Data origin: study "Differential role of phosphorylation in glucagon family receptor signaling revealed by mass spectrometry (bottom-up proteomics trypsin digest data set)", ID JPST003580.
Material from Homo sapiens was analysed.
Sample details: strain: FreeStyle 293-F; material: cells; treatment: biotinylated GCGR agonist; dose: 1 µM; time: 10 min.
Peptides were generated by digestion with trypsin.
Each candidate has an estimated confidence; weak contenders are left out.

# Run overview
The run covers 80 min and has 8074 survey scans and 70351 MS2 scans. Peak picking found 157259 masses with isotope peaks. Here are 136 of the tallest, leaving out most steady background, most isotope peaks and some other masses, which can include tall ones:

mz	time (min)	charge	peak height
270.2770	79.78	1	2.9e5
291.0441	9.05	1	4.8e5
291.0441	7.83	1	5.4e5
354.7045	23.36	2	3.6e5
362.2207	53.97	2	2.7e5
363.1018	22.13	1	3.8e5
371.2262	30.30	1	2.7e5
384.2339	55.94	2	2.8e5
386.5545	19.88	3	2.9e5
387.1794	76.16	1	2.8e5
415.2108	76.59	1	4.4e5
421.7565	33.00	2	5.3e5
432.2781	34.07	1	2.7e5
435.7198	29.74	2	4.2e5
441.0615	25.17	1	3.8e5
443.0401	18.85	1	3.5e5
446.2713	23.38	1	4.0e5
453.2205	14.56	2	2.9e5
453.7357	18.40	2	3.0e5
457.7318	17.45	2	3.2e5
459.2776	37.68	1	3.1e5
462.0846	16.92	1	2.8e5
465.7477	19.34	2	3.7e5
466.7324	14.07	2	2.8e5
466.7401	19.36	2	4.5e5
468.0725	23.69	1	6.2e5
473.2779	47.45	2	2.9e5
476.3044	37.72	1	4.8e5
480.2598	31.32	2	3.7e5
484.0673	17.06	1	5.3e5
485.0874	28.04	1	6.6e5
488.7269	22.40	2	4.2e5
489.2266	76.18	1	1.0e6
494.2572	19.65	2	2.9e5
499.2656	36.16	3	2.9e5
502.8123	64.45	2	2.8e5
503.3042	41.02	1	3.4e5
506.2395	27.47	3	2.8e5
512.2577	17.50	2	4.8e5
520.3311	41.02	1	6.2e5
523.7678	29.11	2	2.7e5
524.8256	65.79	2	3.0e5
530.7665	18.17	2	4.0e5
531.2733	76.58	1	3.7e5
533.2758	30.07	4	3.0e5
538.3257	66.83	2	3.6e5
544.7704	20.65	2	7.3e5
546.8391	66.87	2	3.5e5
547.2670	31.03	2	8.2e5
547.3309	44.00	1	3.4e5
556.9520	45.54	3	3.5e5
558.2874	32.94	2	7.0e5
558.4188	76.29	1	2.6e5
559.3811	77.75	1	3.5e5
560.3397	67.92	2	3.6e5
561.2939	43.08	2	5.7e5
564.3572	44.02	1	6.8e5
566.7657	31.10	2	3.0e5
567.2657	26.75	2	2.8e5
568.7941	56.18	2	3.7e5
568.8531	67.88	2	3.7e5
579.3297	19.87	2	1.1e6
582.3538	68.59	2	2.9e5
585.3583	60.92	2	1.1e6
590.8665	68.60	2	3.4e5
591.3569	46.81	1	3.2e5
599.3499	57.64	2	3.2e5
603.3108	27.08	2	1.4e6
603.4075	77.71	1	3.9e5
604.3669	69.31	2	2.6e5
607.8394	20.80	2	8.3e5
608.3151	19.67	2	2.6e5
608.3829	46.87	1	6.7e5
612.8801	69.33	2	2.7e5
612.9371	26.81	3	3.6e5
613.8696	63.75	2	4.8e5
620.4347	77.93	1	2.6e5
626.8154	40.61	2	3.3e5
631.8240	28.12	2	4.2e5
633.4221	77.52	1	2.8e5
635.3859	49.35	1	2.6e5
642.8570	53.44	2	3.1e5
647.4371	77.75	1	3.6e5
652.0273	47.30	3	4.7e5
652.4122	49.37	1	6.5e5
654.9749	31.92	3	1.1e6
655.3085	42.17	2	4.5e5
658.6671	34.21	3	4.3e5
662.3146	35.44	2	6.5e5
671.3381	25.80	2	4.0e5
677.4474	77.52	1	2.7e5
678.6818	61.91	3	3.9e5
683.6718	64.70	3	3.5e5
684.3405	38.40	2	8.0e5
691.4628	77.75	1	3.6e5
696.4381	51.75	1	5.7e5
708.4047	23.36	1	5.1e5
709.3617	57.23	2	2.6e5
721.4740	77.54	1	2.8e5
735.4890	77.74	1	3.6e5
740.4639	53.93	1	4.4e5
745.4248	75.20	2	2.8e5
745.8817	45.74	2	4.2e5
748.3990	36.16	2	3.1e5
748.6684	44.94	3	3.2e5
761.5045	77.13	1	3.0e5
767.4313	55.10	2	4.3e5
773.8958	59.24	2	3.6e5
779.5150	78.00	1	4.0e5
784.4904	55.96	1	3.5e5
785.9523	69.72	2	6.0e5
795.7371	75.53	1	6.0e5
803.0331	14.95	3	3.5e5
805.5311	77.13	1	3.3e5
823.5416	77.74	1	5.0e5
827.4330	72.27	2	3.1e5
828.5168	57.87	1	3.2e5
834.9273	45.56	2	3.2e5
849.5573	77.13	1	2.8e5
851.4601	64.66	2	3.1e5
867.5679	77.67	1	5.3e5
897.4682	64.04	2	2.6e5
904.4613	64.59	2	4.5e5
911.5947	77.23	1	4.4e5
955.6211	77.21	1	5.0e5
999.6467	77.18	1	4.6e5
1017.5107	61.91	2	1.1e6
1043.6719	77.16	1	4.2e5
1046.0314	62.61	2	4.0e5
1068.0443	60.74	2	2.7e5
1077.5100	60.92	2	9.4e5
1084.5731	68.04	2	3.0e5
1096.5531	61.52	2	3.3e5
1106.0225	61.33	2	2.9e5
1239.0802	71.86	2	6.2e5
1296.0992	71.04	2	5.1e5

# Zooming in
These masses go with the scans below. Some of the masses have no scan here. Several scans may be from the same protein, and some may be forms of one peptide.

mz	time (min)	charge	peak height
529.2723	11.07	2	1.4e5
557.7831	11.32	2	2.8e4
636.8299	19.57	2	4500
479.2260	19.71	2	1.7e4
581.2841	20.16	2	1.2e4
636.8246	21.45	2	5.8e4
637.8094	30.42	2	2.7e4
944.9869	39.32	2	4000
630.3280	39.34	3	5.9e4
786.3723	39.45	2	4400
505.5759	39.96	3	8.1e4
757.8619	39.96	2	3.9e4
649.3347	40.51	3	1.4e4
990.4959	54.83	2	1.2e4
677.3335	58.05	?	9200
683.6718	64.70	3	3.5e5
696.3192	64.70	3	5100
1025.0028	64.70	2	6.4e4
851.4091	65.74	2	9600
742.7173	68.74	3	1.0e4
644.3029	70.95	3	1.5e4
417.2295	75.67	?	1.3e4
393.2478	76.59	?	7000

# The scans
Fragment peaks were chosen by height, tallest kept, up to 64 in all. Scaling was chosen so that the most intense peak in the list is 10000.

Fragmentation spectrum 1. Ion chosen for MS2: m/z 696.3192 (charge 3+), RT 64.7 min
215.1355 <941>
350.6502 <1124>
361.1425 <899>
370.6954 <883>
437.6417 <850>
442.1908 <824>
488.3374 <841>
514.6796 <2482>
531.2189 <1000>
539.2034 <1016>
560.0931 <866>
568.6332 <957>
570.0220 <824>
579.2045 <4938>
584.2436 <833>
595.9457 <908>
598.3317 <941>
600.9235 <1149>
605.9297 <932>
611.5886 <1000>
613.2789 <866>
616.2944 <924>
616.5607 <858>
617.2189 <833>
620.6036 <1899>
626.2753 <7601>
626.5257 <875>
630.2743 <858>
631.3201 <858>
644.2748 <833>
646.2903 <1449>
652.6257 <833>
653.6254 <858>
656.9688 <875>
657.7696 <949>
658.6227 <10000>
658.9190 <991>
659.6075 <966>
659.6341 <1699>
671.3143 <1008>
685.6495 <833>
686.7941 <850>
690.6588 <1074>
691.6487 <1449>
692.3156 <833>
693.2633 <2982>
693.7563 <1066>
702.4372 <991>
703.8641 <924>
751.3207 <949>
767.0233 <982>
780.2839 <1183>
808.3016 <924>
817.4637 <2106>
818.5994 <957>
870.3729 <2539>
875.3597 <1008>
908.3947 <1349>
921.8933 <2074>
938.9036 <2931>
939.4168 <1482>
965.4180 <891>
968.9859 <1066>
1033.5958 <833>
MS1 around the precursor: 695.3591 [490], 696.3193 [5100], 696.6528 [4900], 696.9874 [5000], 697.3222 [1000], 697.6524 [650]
Top candidate: IPHFGYC(+57.02)DEIDLTELVK and a calcium ion in place of two protons (+37.947 Da), position not fixed by the fragments
Confidence: tentative, 40%
Explained peaks: y6 (702.44) | y7 (817.46) | y11++ (686.79) | y14++ (870.37) | y15++ (938.90) | y15+++ (626.28) | y16+++ (658.62) | b9++ (579.20) | b11++ (693.26)

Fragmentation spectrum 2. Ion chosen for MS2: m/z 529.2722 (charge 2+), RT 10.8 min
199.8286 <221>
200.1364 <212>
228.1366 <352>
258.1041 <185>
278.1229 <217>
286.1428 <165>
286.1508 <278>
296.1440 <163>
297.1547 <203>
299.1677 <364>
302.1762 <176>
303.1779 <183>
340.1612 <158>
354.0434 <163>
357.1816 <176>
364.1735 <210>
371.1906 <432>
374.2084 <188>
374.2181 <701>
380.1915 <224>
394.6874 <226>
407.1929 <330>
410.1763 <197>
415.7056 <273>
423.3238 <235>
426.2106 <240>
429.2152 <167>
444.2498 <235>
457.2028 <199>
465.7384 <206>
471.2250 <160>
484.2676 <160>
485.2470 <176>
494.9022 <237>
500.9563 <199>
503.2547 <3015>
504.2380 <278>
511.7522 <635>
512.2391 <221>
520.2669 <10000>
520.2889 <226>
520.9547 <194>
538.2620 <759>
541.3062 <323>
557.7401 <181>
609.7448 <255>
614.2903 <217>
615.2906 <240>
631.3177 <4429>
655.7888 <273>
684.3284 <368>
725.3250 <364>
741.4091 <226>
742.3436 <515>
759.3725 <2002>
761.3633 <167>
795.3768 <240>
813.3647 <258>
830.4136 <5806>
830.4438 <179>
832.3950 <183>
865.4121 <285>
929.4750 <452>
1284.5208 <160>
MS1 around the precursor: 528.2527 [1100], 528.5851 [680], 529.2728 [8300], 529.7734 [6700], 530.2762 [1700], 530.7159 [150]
Top candidate: QVAQQEAQR
Confidence: firm, 99%
Explained peaks: y2 (303.18) | y3 (374.22) | y4 (503.25) | y5 (631.32) | y6 (759.37) | y6++ (380.19) | y7 (830.41) | y7++ (415.71) | y8 (929.48) | b2 (228.14) | b3 (299.17) | b6 (684.33) | y2-NH3 (286.15) | y3-NH3 (357.18) | y4-H2O (485.25) | y5-NH3 (614.29) | y6-NH3 (742.34) | y6-H2O++ (371.19) | y7-NH3++ (407.19) | b5-NH3 (538.26) | b8-H2O (865.41) | a2 (200.14) | precursor-H2O++ (520.27) | int. AQQE (457.20)

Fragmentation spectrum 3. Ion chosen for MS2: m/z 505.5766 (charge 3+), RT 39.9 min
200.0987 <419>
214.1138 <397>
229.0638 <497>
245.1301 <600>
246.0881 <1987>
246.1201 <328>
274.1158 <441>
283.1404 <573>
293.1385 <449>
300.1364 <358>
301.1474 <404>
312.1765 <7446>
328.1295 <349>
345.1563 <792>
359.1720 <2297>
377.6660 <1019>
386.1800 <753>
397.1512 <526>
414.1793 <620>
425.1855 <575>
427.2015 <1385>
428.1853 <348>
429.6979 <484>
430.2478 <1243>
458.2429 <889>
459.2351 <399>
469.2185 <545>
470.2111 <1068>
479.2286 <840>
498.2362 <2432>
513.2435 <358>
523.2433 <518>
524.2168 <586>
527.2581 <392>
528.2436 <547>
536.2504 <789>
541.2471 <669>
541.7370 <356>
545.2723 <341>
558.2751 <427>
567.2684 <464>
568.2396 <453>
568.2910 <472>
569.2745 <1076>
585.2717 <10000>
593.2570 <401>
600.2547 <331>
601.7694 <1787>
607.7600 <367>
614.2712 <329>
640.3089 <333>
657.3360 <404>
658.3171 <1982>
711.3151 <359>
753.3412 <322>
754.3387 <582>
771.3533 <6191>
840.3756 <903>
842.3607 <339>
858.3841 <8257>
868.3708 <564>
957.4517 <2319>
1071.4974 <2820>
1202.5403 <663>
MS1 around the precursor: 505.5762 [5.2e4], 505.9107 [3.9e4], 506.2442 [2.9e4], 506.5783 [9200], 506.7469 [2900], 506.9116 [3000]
Top candidate: AQIMNVSWSADHR
Confidence: firm, 99%
Explained peaks: y2 (312.18) | y3 (427.20) | y4 (498.24) | y5 (585.27) | y5++ (293.14) | y6 (771.35) | y6++ (386.18) | y7 (858.38) | y7++ (429.70) | y8 (957.45) | y8++ (479.23) | y9 (1071.50) | y9++ (536.25) | y10 (1202.54) | y10++ (601.77) | y11++ (658.32) | b5 (558.28) | b6 (657.34) | y5-H2O (567.27) | y5-NH3 (568.24) | y6-H2O (753.34) | y6-NH3++ (377.67) | y7-H2O (840.38) | y10-NH3++ (593.26) | b5-NH3 (541.25) | b6-NH3 (640.31) | int. IM (245.13) | int. MN (246.09) | int. SW (274.12) | int. NVS-H2O (283.14) | int. NVS (301.15) | int. MNV (345.16) | int. IMN (359.17) | int. IMNV (458.24)

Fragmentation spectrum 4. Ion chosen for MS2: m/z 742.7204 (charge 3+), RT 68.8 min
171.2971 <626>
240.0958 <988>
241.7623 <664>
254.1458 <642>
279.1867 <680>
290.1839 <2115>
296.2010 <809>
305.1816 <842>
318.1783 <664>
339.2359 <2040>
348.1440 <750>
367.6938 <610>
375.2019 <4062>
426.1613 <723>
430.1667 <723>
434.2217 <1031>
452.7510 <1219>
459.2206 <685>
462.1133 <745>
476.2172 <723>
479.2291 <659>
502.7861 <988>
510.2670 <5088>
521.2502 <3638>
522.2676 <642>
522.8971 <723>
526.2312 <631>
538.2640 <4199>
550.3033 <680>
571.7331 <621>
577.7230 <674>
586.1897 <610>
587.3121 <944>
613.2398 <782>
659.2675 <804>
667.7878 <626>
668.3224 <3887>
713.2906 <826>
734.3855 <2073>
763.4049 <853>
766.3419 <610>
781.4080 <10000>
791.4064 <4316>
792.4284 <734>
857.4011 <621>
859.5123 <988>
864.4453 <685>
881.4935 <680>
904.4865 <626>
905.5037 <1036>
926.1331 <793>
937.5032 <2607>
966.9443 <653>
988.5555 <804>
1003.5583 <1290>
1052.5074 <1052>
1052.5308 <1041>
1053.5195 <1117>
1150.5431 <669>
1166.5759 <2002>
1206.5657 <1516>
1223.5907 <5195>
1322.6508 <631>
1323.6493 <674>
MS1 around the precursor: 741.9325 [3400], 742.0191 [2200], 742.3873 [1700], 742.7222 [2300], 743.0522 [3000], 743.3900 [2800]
Top candidate: none found

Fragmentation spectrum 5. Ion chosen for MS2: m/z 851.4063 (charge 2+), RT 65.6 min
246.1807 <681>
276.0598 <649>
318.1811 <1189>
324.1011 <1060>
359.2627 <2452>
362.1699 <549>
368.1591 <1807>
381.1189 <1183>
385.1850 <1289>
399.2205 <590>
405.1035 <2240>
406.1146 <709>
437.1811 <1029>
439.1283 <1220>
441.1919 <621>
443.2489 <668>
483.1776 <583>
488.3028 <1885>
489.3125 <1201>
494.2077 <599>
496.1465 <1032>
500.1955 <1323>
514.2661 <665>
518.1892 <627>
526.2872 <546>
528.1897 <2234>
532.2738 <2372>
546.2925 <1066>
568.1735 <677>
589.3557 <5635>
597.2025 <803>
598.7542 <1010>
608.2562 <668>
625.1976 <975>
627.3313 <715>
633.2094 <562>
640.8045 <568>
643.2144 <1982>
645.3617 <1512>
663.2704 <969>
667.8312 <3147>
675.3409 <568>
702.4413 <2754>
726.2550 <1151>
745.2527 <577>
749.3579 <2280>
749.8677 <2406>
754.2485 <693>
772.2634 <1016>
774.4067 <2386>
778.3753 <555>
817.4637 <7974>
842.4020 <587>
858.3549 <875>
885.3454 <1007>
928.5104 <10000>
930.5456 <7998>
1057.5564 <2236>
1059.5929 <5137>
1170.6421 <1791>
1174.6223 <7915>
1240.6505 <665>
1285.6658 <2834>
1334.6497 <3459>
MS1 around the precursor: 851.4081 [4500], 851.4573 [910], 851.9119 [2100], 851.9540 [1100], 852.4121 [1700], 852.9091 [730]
Top candidate: FGYC(+57.02)DEIDLTELVK
Confidence: firm, 99%
Explained peaks: y2 (246.18) | y3 (359.26) | y4 (488.30) | y5 (589.36) | y6 (702.44) | y7 (817.46) | y8 (930.55) | y9 (1059.59) | y10 (1174.62) | y11 (1334.65) | y11++ (667.83) | y12++ (749.36) | b3 (368.16) | b4 (528.19) | b5 (643.21) | b6 (772.26) | b7 (885.35) | b5-H2O (625.20) | b6-H2O (754.25) | a4 (500.20) | precursor-H2O++ (842.40) | int. YC(+57.02) (324.10) | int. GYC(+57.02) (381.12) | int. C(+57.02)DE (405.10) | int. YC(+57.02)D (439.13) | int. IDLT (443.25) | int. GYC(+57.02)D (496.15) | int. C(+57.02)DEI (518.19) | int. YC(+57.02)DE (568.17)

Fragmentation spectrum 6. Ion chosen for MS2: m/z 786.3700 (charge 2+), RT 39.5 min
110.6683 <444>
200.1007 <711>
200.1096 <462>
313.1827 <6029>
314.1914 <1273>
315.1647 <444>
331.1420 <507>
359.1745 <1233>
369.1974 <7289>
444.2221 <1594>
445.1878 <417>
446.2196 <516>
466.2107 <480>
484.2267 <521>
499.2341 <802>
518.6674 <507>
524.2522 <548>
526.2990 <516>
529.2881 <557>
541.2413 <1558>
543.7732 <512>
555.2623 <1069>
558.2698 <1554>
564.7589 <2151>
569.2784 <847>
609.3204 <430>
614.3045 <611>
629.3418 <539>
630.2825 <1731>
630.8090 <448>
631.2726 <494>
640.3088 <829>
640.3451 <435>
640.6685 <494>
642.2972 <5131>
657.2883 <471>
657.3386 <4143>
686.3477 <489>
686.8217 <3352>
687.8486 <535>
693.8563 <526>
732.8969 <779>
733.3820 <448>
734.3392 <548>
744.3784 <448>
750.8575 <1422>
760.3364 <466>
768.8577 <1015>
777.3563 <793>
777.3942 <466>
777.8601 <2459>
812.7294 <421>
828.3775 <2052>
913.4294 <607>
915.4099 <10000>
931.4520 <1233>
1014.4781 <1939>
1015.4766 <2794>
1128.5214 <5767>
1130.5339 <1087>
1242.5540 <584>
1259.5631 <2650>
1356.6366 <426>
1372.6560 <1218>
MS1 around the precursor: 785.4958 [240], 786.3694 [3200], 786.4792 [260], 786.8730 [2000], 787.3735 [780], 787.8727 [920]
Compared with scan 3, the neutral mass is about 57.02 Da heavier. The peaks in common include that scan's b5 and b6. Moved by the same mass: that scan's y2 to 369.20, y3 to 484.23, y4 to 555.26, y5 to 642.30, y6 to 828.38.
Top candidate: AQIMNVSWSADH(+57.02)R
Confidence: fair, 75%
Explained peaks: y2 (369.20) | y3 (484.23) | y4 (555.26) | y5 (642.30) | y6 (828.38) | y7 (915.41) | y8 (1014.48) | y9 (1128.52) | y9++ (564.76) | y10 (1259.56) | y10++ (630.28) | y11 (1372.66) | y11++ (686.82) | y12++ (750.86) | b2 (200.10) | b3 (313.18) | b4 (444.22) | b5 (558.27) | b6 (657.34) | b7 (744.38) | y3-H2O (466.21) | y8-NH3++ (499.23) | y10-NH3 (1242.55) | b5-NH3 (541.24) | b6-NH3 (640.31) | b8-NH3 (913.43) | a6 (629.34) | precursor-H2O++ (777.36) | precursor-NH3++ (777.86) | int. IMN (359.17)

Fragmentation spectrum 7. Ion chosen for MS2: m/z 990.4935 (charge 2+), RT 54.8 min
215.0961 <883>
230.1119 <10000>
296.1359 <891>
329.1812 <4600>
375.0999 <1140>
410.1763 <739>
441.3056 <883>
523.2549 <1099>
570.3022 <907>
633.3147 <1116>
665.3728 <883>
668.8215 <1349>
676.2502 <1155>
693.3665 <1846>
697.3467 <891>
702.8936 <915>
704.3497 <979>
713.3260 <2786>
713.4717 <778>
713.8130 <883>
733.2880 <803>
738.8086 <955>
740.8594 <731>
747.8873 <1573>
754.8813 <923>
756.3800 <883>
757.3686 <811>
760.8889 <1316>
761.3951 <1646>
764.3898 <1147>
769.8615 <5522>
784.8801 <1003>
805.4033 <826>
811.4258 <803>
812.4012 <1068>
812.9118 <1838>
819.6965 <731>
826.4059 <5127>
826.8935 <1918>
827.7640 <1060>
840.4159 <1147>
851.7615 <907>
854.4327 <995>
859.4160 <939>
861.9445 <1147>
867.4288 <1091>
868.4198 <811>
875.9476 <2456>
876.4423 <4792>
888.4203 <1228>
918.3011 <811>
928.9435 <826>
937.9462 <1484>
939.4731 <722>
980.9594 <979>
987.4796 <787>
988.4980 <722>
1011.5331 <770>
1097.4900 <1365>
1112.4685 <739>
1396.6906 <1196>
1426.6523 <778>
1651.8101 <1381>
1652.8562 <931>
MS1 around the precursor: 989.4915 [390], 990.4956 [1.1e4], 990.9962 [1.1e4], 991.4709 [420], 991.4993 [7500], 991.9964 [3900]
Top candidate: ASHNIGIAMDTEQGLIVPN
Confidence: firm, 99%
Explained peaks: y2 (230.11) | y3 (329.18) | b3 (296.14) | b4 (410.18) | b5 (523.25) | b7 (693.37) | b8 (764.39) | b14++ (713.33) | b15++ (769.86) | b16 (1651.81) | b16++ (826.41) | b17++ (875.95) | b17-NH3++ (867.43) | a7 (665.37) | b17++ M+1 (876.44)

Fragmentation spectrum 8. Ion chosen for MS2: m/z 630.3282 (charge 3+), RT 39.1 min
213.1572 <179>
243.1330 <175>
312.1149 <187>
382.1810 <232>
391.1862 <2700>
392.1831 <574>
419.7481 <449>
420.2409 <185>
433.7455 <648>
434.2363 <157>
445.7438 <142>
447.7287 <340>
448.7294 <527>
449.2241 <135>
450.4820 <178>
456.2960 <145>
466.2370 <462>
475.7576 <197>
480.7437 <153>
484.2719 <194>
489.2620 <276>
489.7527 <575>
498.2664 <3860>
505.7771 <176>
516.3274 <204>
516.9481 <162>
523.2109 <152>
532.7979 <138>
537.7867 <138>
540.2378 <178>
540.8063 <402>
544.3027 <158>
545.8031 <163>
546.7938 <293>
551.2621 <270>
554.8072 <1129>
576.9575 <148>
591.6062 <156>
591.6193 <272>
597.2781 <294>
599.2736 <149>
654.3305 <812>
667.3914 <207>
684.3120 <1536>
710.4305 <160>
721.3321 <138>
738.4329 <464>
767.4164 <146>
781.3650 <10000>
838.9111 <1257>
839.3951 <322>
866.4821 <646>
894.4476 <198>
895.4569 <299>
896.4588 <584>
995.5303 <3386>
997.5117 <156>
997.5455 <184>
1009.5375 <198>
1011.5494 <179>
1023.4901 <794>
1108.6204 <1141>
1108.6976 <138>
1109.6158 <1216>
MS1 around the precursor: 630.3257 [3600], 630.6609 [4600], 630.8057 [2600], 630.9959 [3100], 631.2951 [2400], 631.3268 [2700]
Top candidate: VLSRPNAQELPSMYQR
Confidence: firm, 99%
Explained peaks: y3 (466.24) | y4 (597.28) | y5 (684.31) | y6 (781.37) | y6++ (391.19) | y7 (894.45) | y7++ (447.73) | y8 (1023.49) | y14++ (838.91) | y15++ (895.46) | b2 (213.16) | b4 (456.30) | b6 (667.39) | b7 (738.43) | b8 (866.48) | b8++ (433.75) | b9 (995.53) | b9++ (498.27) | b10 (1108.62) | b10++ (554.81) | y6-H2O++ (382.18) | b9-H2O++ (489.26) | b9-NH3++ (489.75) | b10-H2O++ (545.80) | a7 (710.43) | int. EL (243.13) | int. PNAQE (540.24) | b10 M+1 (1109.62)

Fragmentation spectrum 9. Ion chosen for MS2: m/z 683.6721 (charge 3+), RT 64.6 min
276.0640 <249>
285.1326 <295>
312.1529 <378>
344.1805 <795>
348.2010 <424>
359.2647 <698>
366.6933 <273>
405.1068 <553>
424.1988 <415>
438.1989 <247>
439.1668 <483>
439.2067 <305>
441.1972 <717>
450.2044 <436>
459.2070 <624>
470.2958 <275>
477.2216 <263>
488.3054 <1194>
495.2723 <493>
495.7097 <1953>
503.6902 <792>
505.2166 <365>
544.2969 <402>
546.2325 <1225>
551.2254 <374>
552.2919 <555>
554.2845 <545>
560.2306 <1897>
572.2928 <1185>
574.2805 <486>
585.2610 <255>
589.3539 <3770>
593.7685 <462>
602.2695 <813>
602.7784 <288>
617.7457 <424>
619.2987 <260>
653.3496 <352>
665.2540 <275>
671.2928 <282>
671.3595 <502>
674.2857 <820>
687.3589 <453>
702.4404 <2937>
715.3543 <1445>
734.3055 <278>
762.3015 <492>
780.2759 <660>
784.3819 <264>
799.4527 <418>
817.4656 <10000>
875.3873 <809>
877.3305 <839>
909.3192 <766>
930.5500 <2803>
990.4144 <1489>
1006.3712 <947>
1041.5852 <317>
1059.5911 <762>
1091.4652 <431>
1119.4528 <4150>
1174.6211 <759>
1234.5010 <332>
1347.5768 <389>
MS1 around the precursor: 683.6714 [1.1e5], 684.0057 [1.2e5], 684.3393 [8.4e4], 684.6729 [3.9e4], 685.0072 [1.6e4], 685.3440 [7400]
Compared with scan 5, the neutral mass is about 347.20 Da heavier. Recurring here: scan 5's y3, y4, y5, y6, y7, y8, y9 and y10. Moved by the same mass: scan 5's b3 to 715.35 (b6 here), b4 to 875.39 (b7 here), b5 to 990.41 (b8 here), b6 to 1119.45 (b9 here).
Top candidate: IPHFGYC(+57.02)DEIDLTELVK
Confidence: firm, 99%
Explained peaks: y3 (359.26) | y4 (488.31) | y5 (589.35) | y6 (702.44) | y7 (817.47) | y8 (930.55) | y9 (1059.59) | y10 (1174.62) | b3 (348.20) | b4 (495.27) | b5 (552.29) | b6 (715.35) | b7 (875.39) | b7++ (438.20) | b8 (990.41) | b8++ (495.71) | b9 (1119.45) | b9++ (560.23) | b11 (1347.58) | b11++ (674.29) | y4-H2O (470.30) | y7-H2O (799.45) | y9-H2O (1041.59) | b9-H2O++ (551.23) | a6 (687.36) | a9 (1091.47) | int. C(+57.02)D (276.06) | int. HF (285.13) | int. LTE (344.18) | int. C(+57.02)DE (405.11) | int. PHFG (439.21) | int. DLTE (459.21) | int. HFGY (505.22) | int. PHFGY (602.27) | int. PHFGYC(+57.02) (762.30)

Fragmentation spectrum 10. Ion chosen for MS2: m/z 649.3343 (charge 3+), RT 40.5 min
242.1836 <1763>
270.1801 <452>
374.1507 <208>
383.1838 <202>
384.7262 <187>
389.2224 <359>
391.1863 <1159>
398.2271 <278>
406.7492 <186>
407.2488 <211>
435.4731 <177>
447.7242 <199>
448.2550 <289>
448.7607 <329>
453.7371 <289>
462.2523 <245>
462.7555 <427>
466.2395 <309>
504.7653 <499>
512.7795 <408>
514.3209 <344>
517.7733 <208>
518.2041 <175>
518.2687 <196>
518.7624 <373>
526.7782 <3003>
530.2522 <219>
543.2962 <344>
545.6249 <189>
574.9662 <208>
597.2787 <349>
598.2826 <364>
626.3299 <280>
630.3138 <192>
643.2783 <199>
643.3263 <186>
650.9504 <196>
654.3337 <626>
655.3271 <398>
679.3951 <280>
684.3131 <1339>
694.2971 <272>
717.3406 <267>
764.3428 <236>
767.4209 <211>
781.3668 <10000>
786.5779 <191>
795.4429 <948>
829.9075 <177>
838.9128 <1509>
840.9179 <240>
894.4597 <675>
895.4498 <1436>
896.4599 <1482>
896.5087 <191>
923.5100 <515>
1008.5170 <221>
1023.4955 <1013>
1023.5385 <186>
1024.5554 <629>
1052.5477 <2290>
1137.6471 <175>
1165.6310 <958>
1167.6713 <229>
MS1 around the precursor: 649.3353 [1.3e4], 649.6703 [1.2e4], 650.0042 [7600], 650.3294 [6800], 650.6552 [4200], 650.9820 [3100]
Relative to scan 8, the neutral mass is about 57.02 Da heavier. Recurring here: that scan's y5, y6, y6++, y7, y7++, y8, y14++ and y15++. Moved by the same mass, divided by the ion's charge: that scan's b2 to 270.18, b7 to 795.44, b8 to 923.51, b8++ to 462.25, b9 to 1052.55.
Top candidate: (+57.02)-VLSRPNAQELPSMYQR
Confidence: fair, 80%
Explained peaks: y3 (466.24) | y4 (597.28) | y5 (684.31) | y6 (781.37) | y6++ (391.19) | y7 (894.46) | y7++ (447.72) | y8 (1023.50) | y12++ (717.34) | y14++ (838.91) | y15++ (895.45) | b2 (270.18) | b7 (795.44) | b7++ (398.23) | b8 (923.51) | b8++ (462.25) | b9 (1052.55) | b9++ (526.78) | b10 (1165.63) | y6-NH3 (764.34) | y14-H2O++ (829.91) | b7-H2O++ (389.22) | b8-NH3++ (453.74) | b9-H2O++ (517.77) | b9-NH3++ (518.27) | a2 (242.18) | a9 (1024.56) | precursor-H2O+++ (643.33)

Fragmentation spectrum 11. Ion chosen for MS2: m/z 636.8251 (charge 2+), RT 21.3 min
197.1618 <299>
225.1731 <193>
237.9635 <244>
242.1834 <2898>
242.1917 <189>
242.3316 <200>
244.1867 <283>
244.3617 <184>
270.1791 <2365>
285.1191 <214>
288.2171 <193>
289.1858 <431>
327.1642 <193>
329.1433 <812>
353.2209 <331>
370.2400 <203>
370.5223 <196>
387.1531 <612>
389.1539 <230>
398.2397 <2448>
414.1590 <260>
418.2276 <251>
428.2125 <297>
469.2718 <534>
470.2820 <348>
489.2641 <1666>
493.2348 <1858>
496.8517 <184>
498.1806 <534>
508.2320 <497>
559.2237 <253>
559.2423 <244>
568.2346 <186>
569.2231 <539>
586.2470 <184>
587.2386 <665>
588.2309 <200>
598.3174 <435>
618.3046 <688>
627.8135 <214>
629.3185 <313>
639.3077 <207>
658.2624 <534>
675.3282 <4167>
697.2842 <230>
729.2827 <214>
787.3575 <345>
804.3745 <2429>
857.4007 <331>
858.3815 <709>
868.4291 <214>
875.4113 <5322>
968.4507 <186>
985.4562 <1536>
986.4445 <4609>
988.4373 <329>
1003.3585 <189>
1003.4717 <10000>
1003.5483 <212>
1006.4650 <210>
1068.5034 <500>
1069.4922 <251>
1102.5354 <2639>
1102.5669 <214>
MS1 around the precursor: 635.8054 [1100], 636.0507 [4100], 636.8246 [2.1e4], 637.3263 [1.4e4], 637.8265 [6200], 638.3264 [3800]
Top candidate: (+57.02)-IVQAEGEAEAAK
Confidence: good, 85%
Explained peaks: y3 (289.19) | y4 (418.23) | y5 (489.26) | y6 (618.30) | y7 (675.33) | y8 (804.37) | y9 (875.41) | y10 (1003.47) | y11 (1102.54) | b2 (270.18) | b3 (398.24) | b4 (469.27) | b5 (598.32) | y8-NH3 (787.36) | y9-H2O (857.40) | y9-NH3 (858.38) | y10-H2O (985.46) | y10-NH3 (986.44) | y10-H2O++ (493.23) | a2 (242.18) | a3 (370.24) | precursor-H2O++ (627.81) | int. QAE (329.14) | int. VQAE (428.21)

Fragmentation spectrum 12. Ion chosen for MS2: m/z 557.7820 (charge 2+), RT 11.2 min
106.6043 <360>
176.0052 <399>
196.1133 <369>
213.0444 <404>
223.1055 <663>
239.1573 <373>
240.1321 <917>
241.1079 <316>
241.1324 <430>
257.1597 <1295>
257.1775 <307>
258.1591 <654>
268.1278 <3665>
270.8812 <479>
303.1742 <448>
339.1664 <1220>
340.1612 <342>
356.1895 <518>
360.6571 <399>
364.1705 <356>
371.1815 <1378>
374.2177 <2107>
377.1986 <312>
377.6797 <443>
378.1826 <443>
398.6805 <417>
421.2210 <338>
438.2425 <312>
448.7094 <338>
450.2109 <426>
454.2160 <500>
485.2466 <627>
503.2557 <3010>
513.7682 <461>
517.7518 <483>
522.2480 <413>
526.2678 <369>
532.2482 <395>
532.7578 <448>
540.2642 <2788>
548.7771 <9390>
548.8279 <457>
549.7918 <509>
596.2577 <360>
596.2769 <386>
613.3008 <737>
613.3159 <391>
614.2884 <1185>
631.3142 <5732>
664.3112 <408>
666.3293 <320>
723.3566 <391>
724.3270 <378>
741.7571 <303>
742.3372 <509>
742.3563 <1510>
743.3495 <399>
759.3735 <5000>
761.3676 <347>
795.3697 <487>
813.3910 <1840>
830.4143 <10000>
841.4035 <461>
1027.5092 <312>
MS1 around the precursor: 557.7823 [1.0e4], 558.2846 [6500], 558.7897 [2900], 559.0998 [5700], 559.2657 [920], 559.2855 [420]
Against scan 2, the neutral mass is about 57.02 Da heavier. Recurring here: scan 2's y2, y3, y4, y5, y6 and y7. Moved by the same mass: that scan's b3 to 356.19.
Top candidate: (+57.02)-QVAQQEAQR
Confidence: tentative, 60%
Explained peaks: y2 (303.17) | y3 (374.22) | y4 (503.26) | y5 (631.31) | y6 (759.37) | y7 (830.41) | b3 (356.19) | y4-H2O (485.25) | y5-H2O (613.30) | y5-NH3 (614.29) | y6-NH3 (742.36) | y6-H2O++ (371.18) | y7-NH3 (813.39) | b2-NH3 (268.13) | b3-NH3 (339.17) | b6-NH3 (724.33) | b7-NH3 (795.37) | a2 (257.16) | precursor-H2O++ (548.78)

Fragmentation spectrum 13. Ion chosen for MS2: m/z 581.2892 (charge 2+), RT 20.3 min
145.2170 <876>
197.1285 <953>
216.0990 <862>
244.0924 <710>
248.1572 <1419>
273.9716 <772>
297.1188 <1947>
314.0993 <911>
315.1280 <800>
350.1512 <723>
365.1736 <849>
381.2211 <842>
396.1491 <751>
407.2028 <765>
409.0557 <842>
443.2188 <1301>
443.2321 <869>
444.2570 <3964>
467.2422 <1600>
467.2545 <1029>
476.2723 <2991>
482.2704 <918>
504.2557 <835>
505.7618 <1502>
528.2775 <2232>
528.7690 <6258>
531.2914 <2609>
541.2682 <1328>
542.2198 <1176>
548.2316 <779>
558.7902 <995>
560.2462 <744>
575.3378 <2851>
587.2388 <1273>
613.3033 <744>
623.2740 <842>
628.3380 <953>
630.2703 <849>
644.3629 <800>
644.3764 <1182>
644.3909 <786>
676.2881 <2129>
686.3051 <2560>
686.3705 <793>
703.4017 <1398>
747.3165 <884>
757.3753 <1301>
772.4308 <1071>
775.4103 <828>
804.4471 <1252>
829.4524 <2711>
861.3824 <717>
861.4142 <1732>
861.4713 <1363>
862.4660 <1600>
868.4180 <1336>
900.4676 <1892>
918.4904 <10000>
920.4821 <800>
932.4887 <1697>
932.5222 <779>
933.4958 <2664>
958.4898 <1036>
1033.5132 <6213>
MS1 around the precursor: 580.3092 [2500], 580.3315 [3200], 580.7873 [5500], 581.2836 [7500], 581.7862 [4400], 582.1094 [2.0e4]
Top candidate: not identified
Some peaks fit a peptide that may have been co-isolated: SDEGQLSPATR/2 at m/z 580.78, with y4 (444.26) | y5 (531.29) | b6 (630.27) | y6 (644.38) | y7 (772.43) | y8 (829.45) | y9 (958.49)

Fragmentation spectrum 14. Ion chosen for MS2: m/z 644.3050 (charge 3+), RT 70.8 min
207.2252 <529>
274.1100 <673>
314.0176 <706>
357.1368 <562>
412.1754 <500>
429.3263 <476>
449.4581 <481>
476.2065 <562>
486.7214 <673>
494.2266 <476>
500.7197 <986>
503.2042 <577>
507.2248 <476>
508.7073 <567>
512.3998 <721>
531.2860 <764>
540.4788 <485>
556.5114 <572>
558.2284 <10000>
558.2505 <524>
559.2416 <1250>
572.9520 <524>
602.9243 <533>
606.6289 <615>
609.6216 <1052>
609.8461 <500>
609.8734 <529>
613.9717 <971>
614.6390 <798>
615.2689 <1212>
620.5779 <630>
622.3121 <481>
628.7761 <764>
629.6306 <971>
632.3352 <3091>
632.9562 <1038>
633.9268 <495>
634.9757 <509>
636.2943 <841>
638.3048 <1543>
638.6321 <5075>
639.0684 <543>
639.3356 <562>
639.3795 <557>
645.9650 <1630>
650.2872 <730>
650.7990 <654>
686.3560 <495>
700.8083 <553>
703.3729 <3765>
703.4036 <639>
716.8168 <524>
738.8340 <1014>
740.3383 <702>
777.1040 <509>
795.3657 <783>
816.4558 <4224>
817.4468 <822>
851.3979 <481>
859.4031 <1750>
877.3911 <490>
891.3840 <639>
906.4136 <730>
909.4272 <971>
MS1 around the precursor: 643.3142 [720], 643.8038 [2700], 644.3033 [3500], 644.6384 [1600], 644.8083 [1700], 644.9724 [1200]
Top candidate: NVQIC(+57.02)SIFDIATELNR + a calcium ion in place of two protons (+37.947 Da) (site open)
Confidence: tentative, 40%
Explained peaks: y4 (531.29) | y5 (632.34) | y6 (703.37) | y7 (816.46) | y12++ (738.83) | y13++ (795.37) | y14++ (859.40) | y6-NH3 (686.36) | y8-H2O++ (476.21) | y11-NH3++ (650.29) | precursor-H2O+++ (638.30) | precursor-NH3+++ (638.63)

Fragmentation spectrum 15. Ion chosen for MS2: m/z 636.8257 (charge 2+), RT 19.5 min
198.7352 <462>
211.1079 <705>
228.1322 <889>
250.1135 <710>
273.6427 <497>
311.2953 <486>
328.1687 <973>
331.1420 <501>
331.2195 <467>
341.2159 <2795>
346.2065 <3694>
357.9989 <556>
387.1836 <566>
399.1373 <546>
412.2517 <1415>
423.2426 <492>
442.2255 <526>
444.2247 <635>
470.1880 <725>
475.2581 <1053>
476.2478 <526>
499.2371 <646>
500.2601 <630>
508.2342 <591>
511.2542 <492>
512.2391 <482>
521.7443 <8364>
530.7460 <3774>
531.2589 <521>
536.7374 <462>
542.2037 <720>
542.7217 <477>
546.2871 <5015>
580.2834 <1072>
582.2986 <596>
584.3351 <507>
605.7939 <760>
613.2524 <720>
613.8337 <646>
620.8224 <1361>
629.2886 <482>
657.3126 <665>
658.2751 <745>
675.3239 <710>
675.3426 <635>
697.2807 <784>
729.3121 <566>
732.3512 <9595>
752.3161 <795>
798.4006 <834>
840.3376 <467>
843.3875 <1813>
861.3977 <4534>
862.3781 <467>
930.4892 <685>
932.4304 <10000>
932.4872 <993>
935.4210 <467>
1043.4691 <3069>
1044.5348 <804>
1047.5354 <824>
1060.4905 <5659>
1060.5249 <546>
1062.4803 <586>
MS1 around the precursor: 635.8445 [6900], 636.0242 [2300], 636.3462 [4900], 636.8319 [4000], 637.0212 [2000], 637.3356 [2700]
Top candidate: IVQAEGEAE(+57.02)AAK
Confidence: tentative, 40%
Lower-ranked matches: IVQAEGEAEAAK(+57.02) (speculative, 20%)
Positional isomers that this scan does not fully resolve.
Explained peaks (best match): y4 (475.26) | y5 (546.29) | y6 (675.32) | y7 (732.35) | y8 (861.40) | y9 (932.43) | y10 (1060.49) | y10++ (530.75) | y11++ (580.28) | b3 (341.22) | b4 (412.25) | b8 (798.40) | y6-H2O (657.31) | y8-H2O (843.39) | y10-NH3 (1043.47) | y10-H2O++ (521.74) | int. VQ (228.13)

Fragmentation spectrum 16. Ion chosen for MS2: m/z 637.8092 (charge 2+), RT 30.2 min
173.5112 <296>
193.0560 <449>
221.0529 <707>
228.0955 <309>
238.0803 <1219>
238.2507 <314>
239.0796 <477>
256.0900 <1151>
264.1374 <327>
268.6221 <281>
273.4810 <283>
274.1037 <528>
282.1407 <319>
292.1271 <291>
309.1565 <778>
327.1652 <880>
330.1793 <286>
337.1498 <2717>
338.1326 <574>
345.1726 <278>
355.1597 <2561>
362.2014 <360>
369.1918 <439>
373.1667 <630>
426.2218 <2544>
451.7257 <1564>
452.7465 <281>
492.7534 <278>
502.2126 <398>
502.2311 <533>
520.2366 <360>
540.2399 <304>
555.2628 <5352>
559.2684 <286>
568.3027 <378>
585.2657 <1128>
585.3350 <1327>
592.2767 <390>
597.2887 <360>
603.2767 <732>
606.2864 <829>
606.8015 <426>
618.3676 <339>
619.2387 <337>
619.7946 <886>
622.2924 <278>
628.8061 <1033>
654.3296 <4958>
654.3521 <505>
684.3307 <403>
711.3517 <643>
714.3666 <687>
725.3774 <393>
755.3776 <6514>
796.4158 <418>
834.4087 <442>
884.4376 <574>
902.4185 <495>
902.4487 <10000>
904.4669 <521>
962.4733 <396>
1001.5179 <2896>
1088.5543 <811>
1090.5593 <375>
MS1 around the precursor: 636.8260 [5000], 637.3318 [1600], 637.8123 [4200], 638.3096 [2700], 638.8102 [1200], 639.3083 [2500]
Top candidate: (+57.02)-ESVFTVEGGHR
Confidence: tentative, 60%
Lower-ranked matches: E(+57.02)SVFTVEGGHR (speculative, 25%)
Positional isomers that this scan does not fully resolve.
Explained peaks (best match): y4 (426.22) | y5 (555.26) | y6 (654.33) | y7 (755.38) | y8 (902.45) | y8++ (451.73) | y9 (1001.52) | y10 (1088.55) | b2 (274.10) | b3 (373.17) | b4 (520.24) | y7-H2O++ (369.19) | y8-H2O (884.44) | y9-NH3++ (492.75) | b2-H2O (256.09) | b3-H2O (355.16) | b4-H2O (502.23) | b5-H2O (603.28) | a3 (345.17) | precursor-H2O++ (628.81)

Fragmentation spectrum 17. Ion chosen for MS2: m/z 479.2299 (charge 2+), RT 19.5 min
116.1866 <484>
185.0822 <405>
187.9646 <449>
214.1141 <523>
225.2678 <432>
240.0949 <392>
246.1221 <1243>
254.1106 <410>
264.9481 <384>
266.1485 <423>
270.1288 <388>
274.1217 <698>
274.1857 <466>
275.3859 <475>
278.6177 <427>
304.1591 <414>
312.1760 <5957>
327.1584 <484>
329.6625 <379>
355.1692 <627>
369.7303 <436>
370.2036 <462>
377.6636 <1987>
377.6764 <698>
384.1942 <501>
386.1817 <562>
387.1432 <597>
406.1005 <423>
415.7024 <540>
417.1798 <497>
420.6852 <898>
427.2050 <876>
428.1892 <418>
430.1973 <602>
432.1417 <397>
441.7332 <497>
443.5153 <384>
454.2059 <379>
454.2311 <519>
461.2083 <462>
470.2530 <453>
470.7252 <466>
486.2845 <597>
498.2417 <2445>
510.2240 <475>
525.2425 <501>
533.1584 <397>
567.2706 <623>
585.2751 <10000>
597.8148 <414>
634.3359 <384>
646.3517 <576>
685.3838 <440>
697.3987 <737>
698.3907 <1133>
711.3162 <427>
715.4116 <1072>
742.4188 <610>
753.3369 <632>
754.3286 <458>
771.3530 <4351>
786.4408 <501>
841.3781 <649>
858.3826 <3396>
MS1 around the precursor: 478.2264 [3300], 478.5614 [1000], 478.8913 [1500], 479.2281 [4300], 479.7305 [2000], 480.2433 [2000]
Compared with scan 3, this peptide measures about 557.26 Da lighter. The peaks in common include that scan's y2, y3, y4, y5, y6, y6++ and y7.
Top candidate: VSWSADHR
Confidence: firm, 99%
Explained peaks: y2 (312.18) | y3 (427.21) | y4 (498.24) | y5 (585.28) | y6 (771.35) | y6++ (386.18) | y7 (858.38) | y5-H2O (567.27) | y6-H2O (753.34) | y6-NH3 (754.33) | y6-NH3++ (377.66) | y7-H2O++ (420.69) | precursor-NH3++ (470.73)

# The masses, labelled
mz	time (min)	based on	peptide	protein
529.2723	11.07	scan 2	QVAQQEAQR	PHB2
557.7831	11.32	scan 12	(+57.02)-QVAQQEAQR (uncertain)	PHB2, if the peptide is right
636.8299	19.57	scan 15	IVQAEGEAE(+57.02)AAK (only a guess)	PHB2, if the peptide is right
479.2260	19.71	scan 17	VSWSADHR	DBT
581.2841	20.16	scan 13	unlabelled	-
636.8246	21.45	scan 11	(+57.02)-IVQAEGEAEAAK	PHB2
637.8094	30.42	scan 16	(+57.02)-ESVFTVEGGHR (site uncertain)	PHB2
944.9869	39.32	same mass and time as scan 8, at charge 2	VLSRPNAQELPSMYQR	PHB2
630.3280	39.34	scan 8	VLSRPNAQELPSMYQR	PHB2
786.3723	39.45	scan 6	AQIMNVSWSADH(+57.02)R (uncertain)	DBT, if the peptide is right
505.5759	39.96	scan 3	AQIMNVSWSADHR	DBT
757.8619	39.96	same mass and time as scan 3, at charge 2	AQIMNVSWSADHR	DBT
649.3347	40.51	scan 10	(+57.02)-VLSRPNAQELPSMYQR (uncertain)	PHB2, if the peptide is right
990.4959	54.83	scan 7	ASHNIGIAMDTEQGLIVPN	DBT
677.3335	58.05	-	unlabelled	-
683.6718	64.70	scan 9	IPHFGYC(+57.02)DEIDLTELVK	DBT
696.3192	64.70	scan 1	IPHFGYC(+57.02)DEIDLTELVK with a calcium ion in place of two protons (+37.947 Da) (unlocalised) (only a guess)	DBT, if the peptide is right
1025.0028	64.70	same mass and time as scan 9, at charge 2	IPHFGYC(+57.02)DEIDLTELVK	DBT
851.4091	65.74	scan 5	FGYC(+57.02)DEIDLTELVK	DBT
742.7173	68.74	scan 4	unlabelled	-
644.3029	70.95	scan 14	NVQIC(+57.02)SIFDIATELNR with a calcium ion in place of two protons (+37.947 Da); the site is not settled (only a guess)	DBT, if the peptide is right
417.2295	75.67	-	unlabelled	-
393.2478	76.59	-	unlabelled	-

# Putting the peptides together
- Scans 2, 8, 11 and 16: 4 peptides of Prohibitin-2 (PHB2, Q99623). These scans cover residues 38-48, 108-123, 201-209 and 225-236 of its 299 residues. Scans 10, 12 and 15 may belong here too.
- Scans 3, 5, 7, 9 and 17: 5 peptides of Lipoamide acyltransferase component of branched-chain alpha-keto acid dehydrogenase complex, mitochondrial (DBT, P11182). These scans cover residues 273-289, 340-358 and 441-453 of its 482 residues. Scans 1, 6 and 14 may belong here too.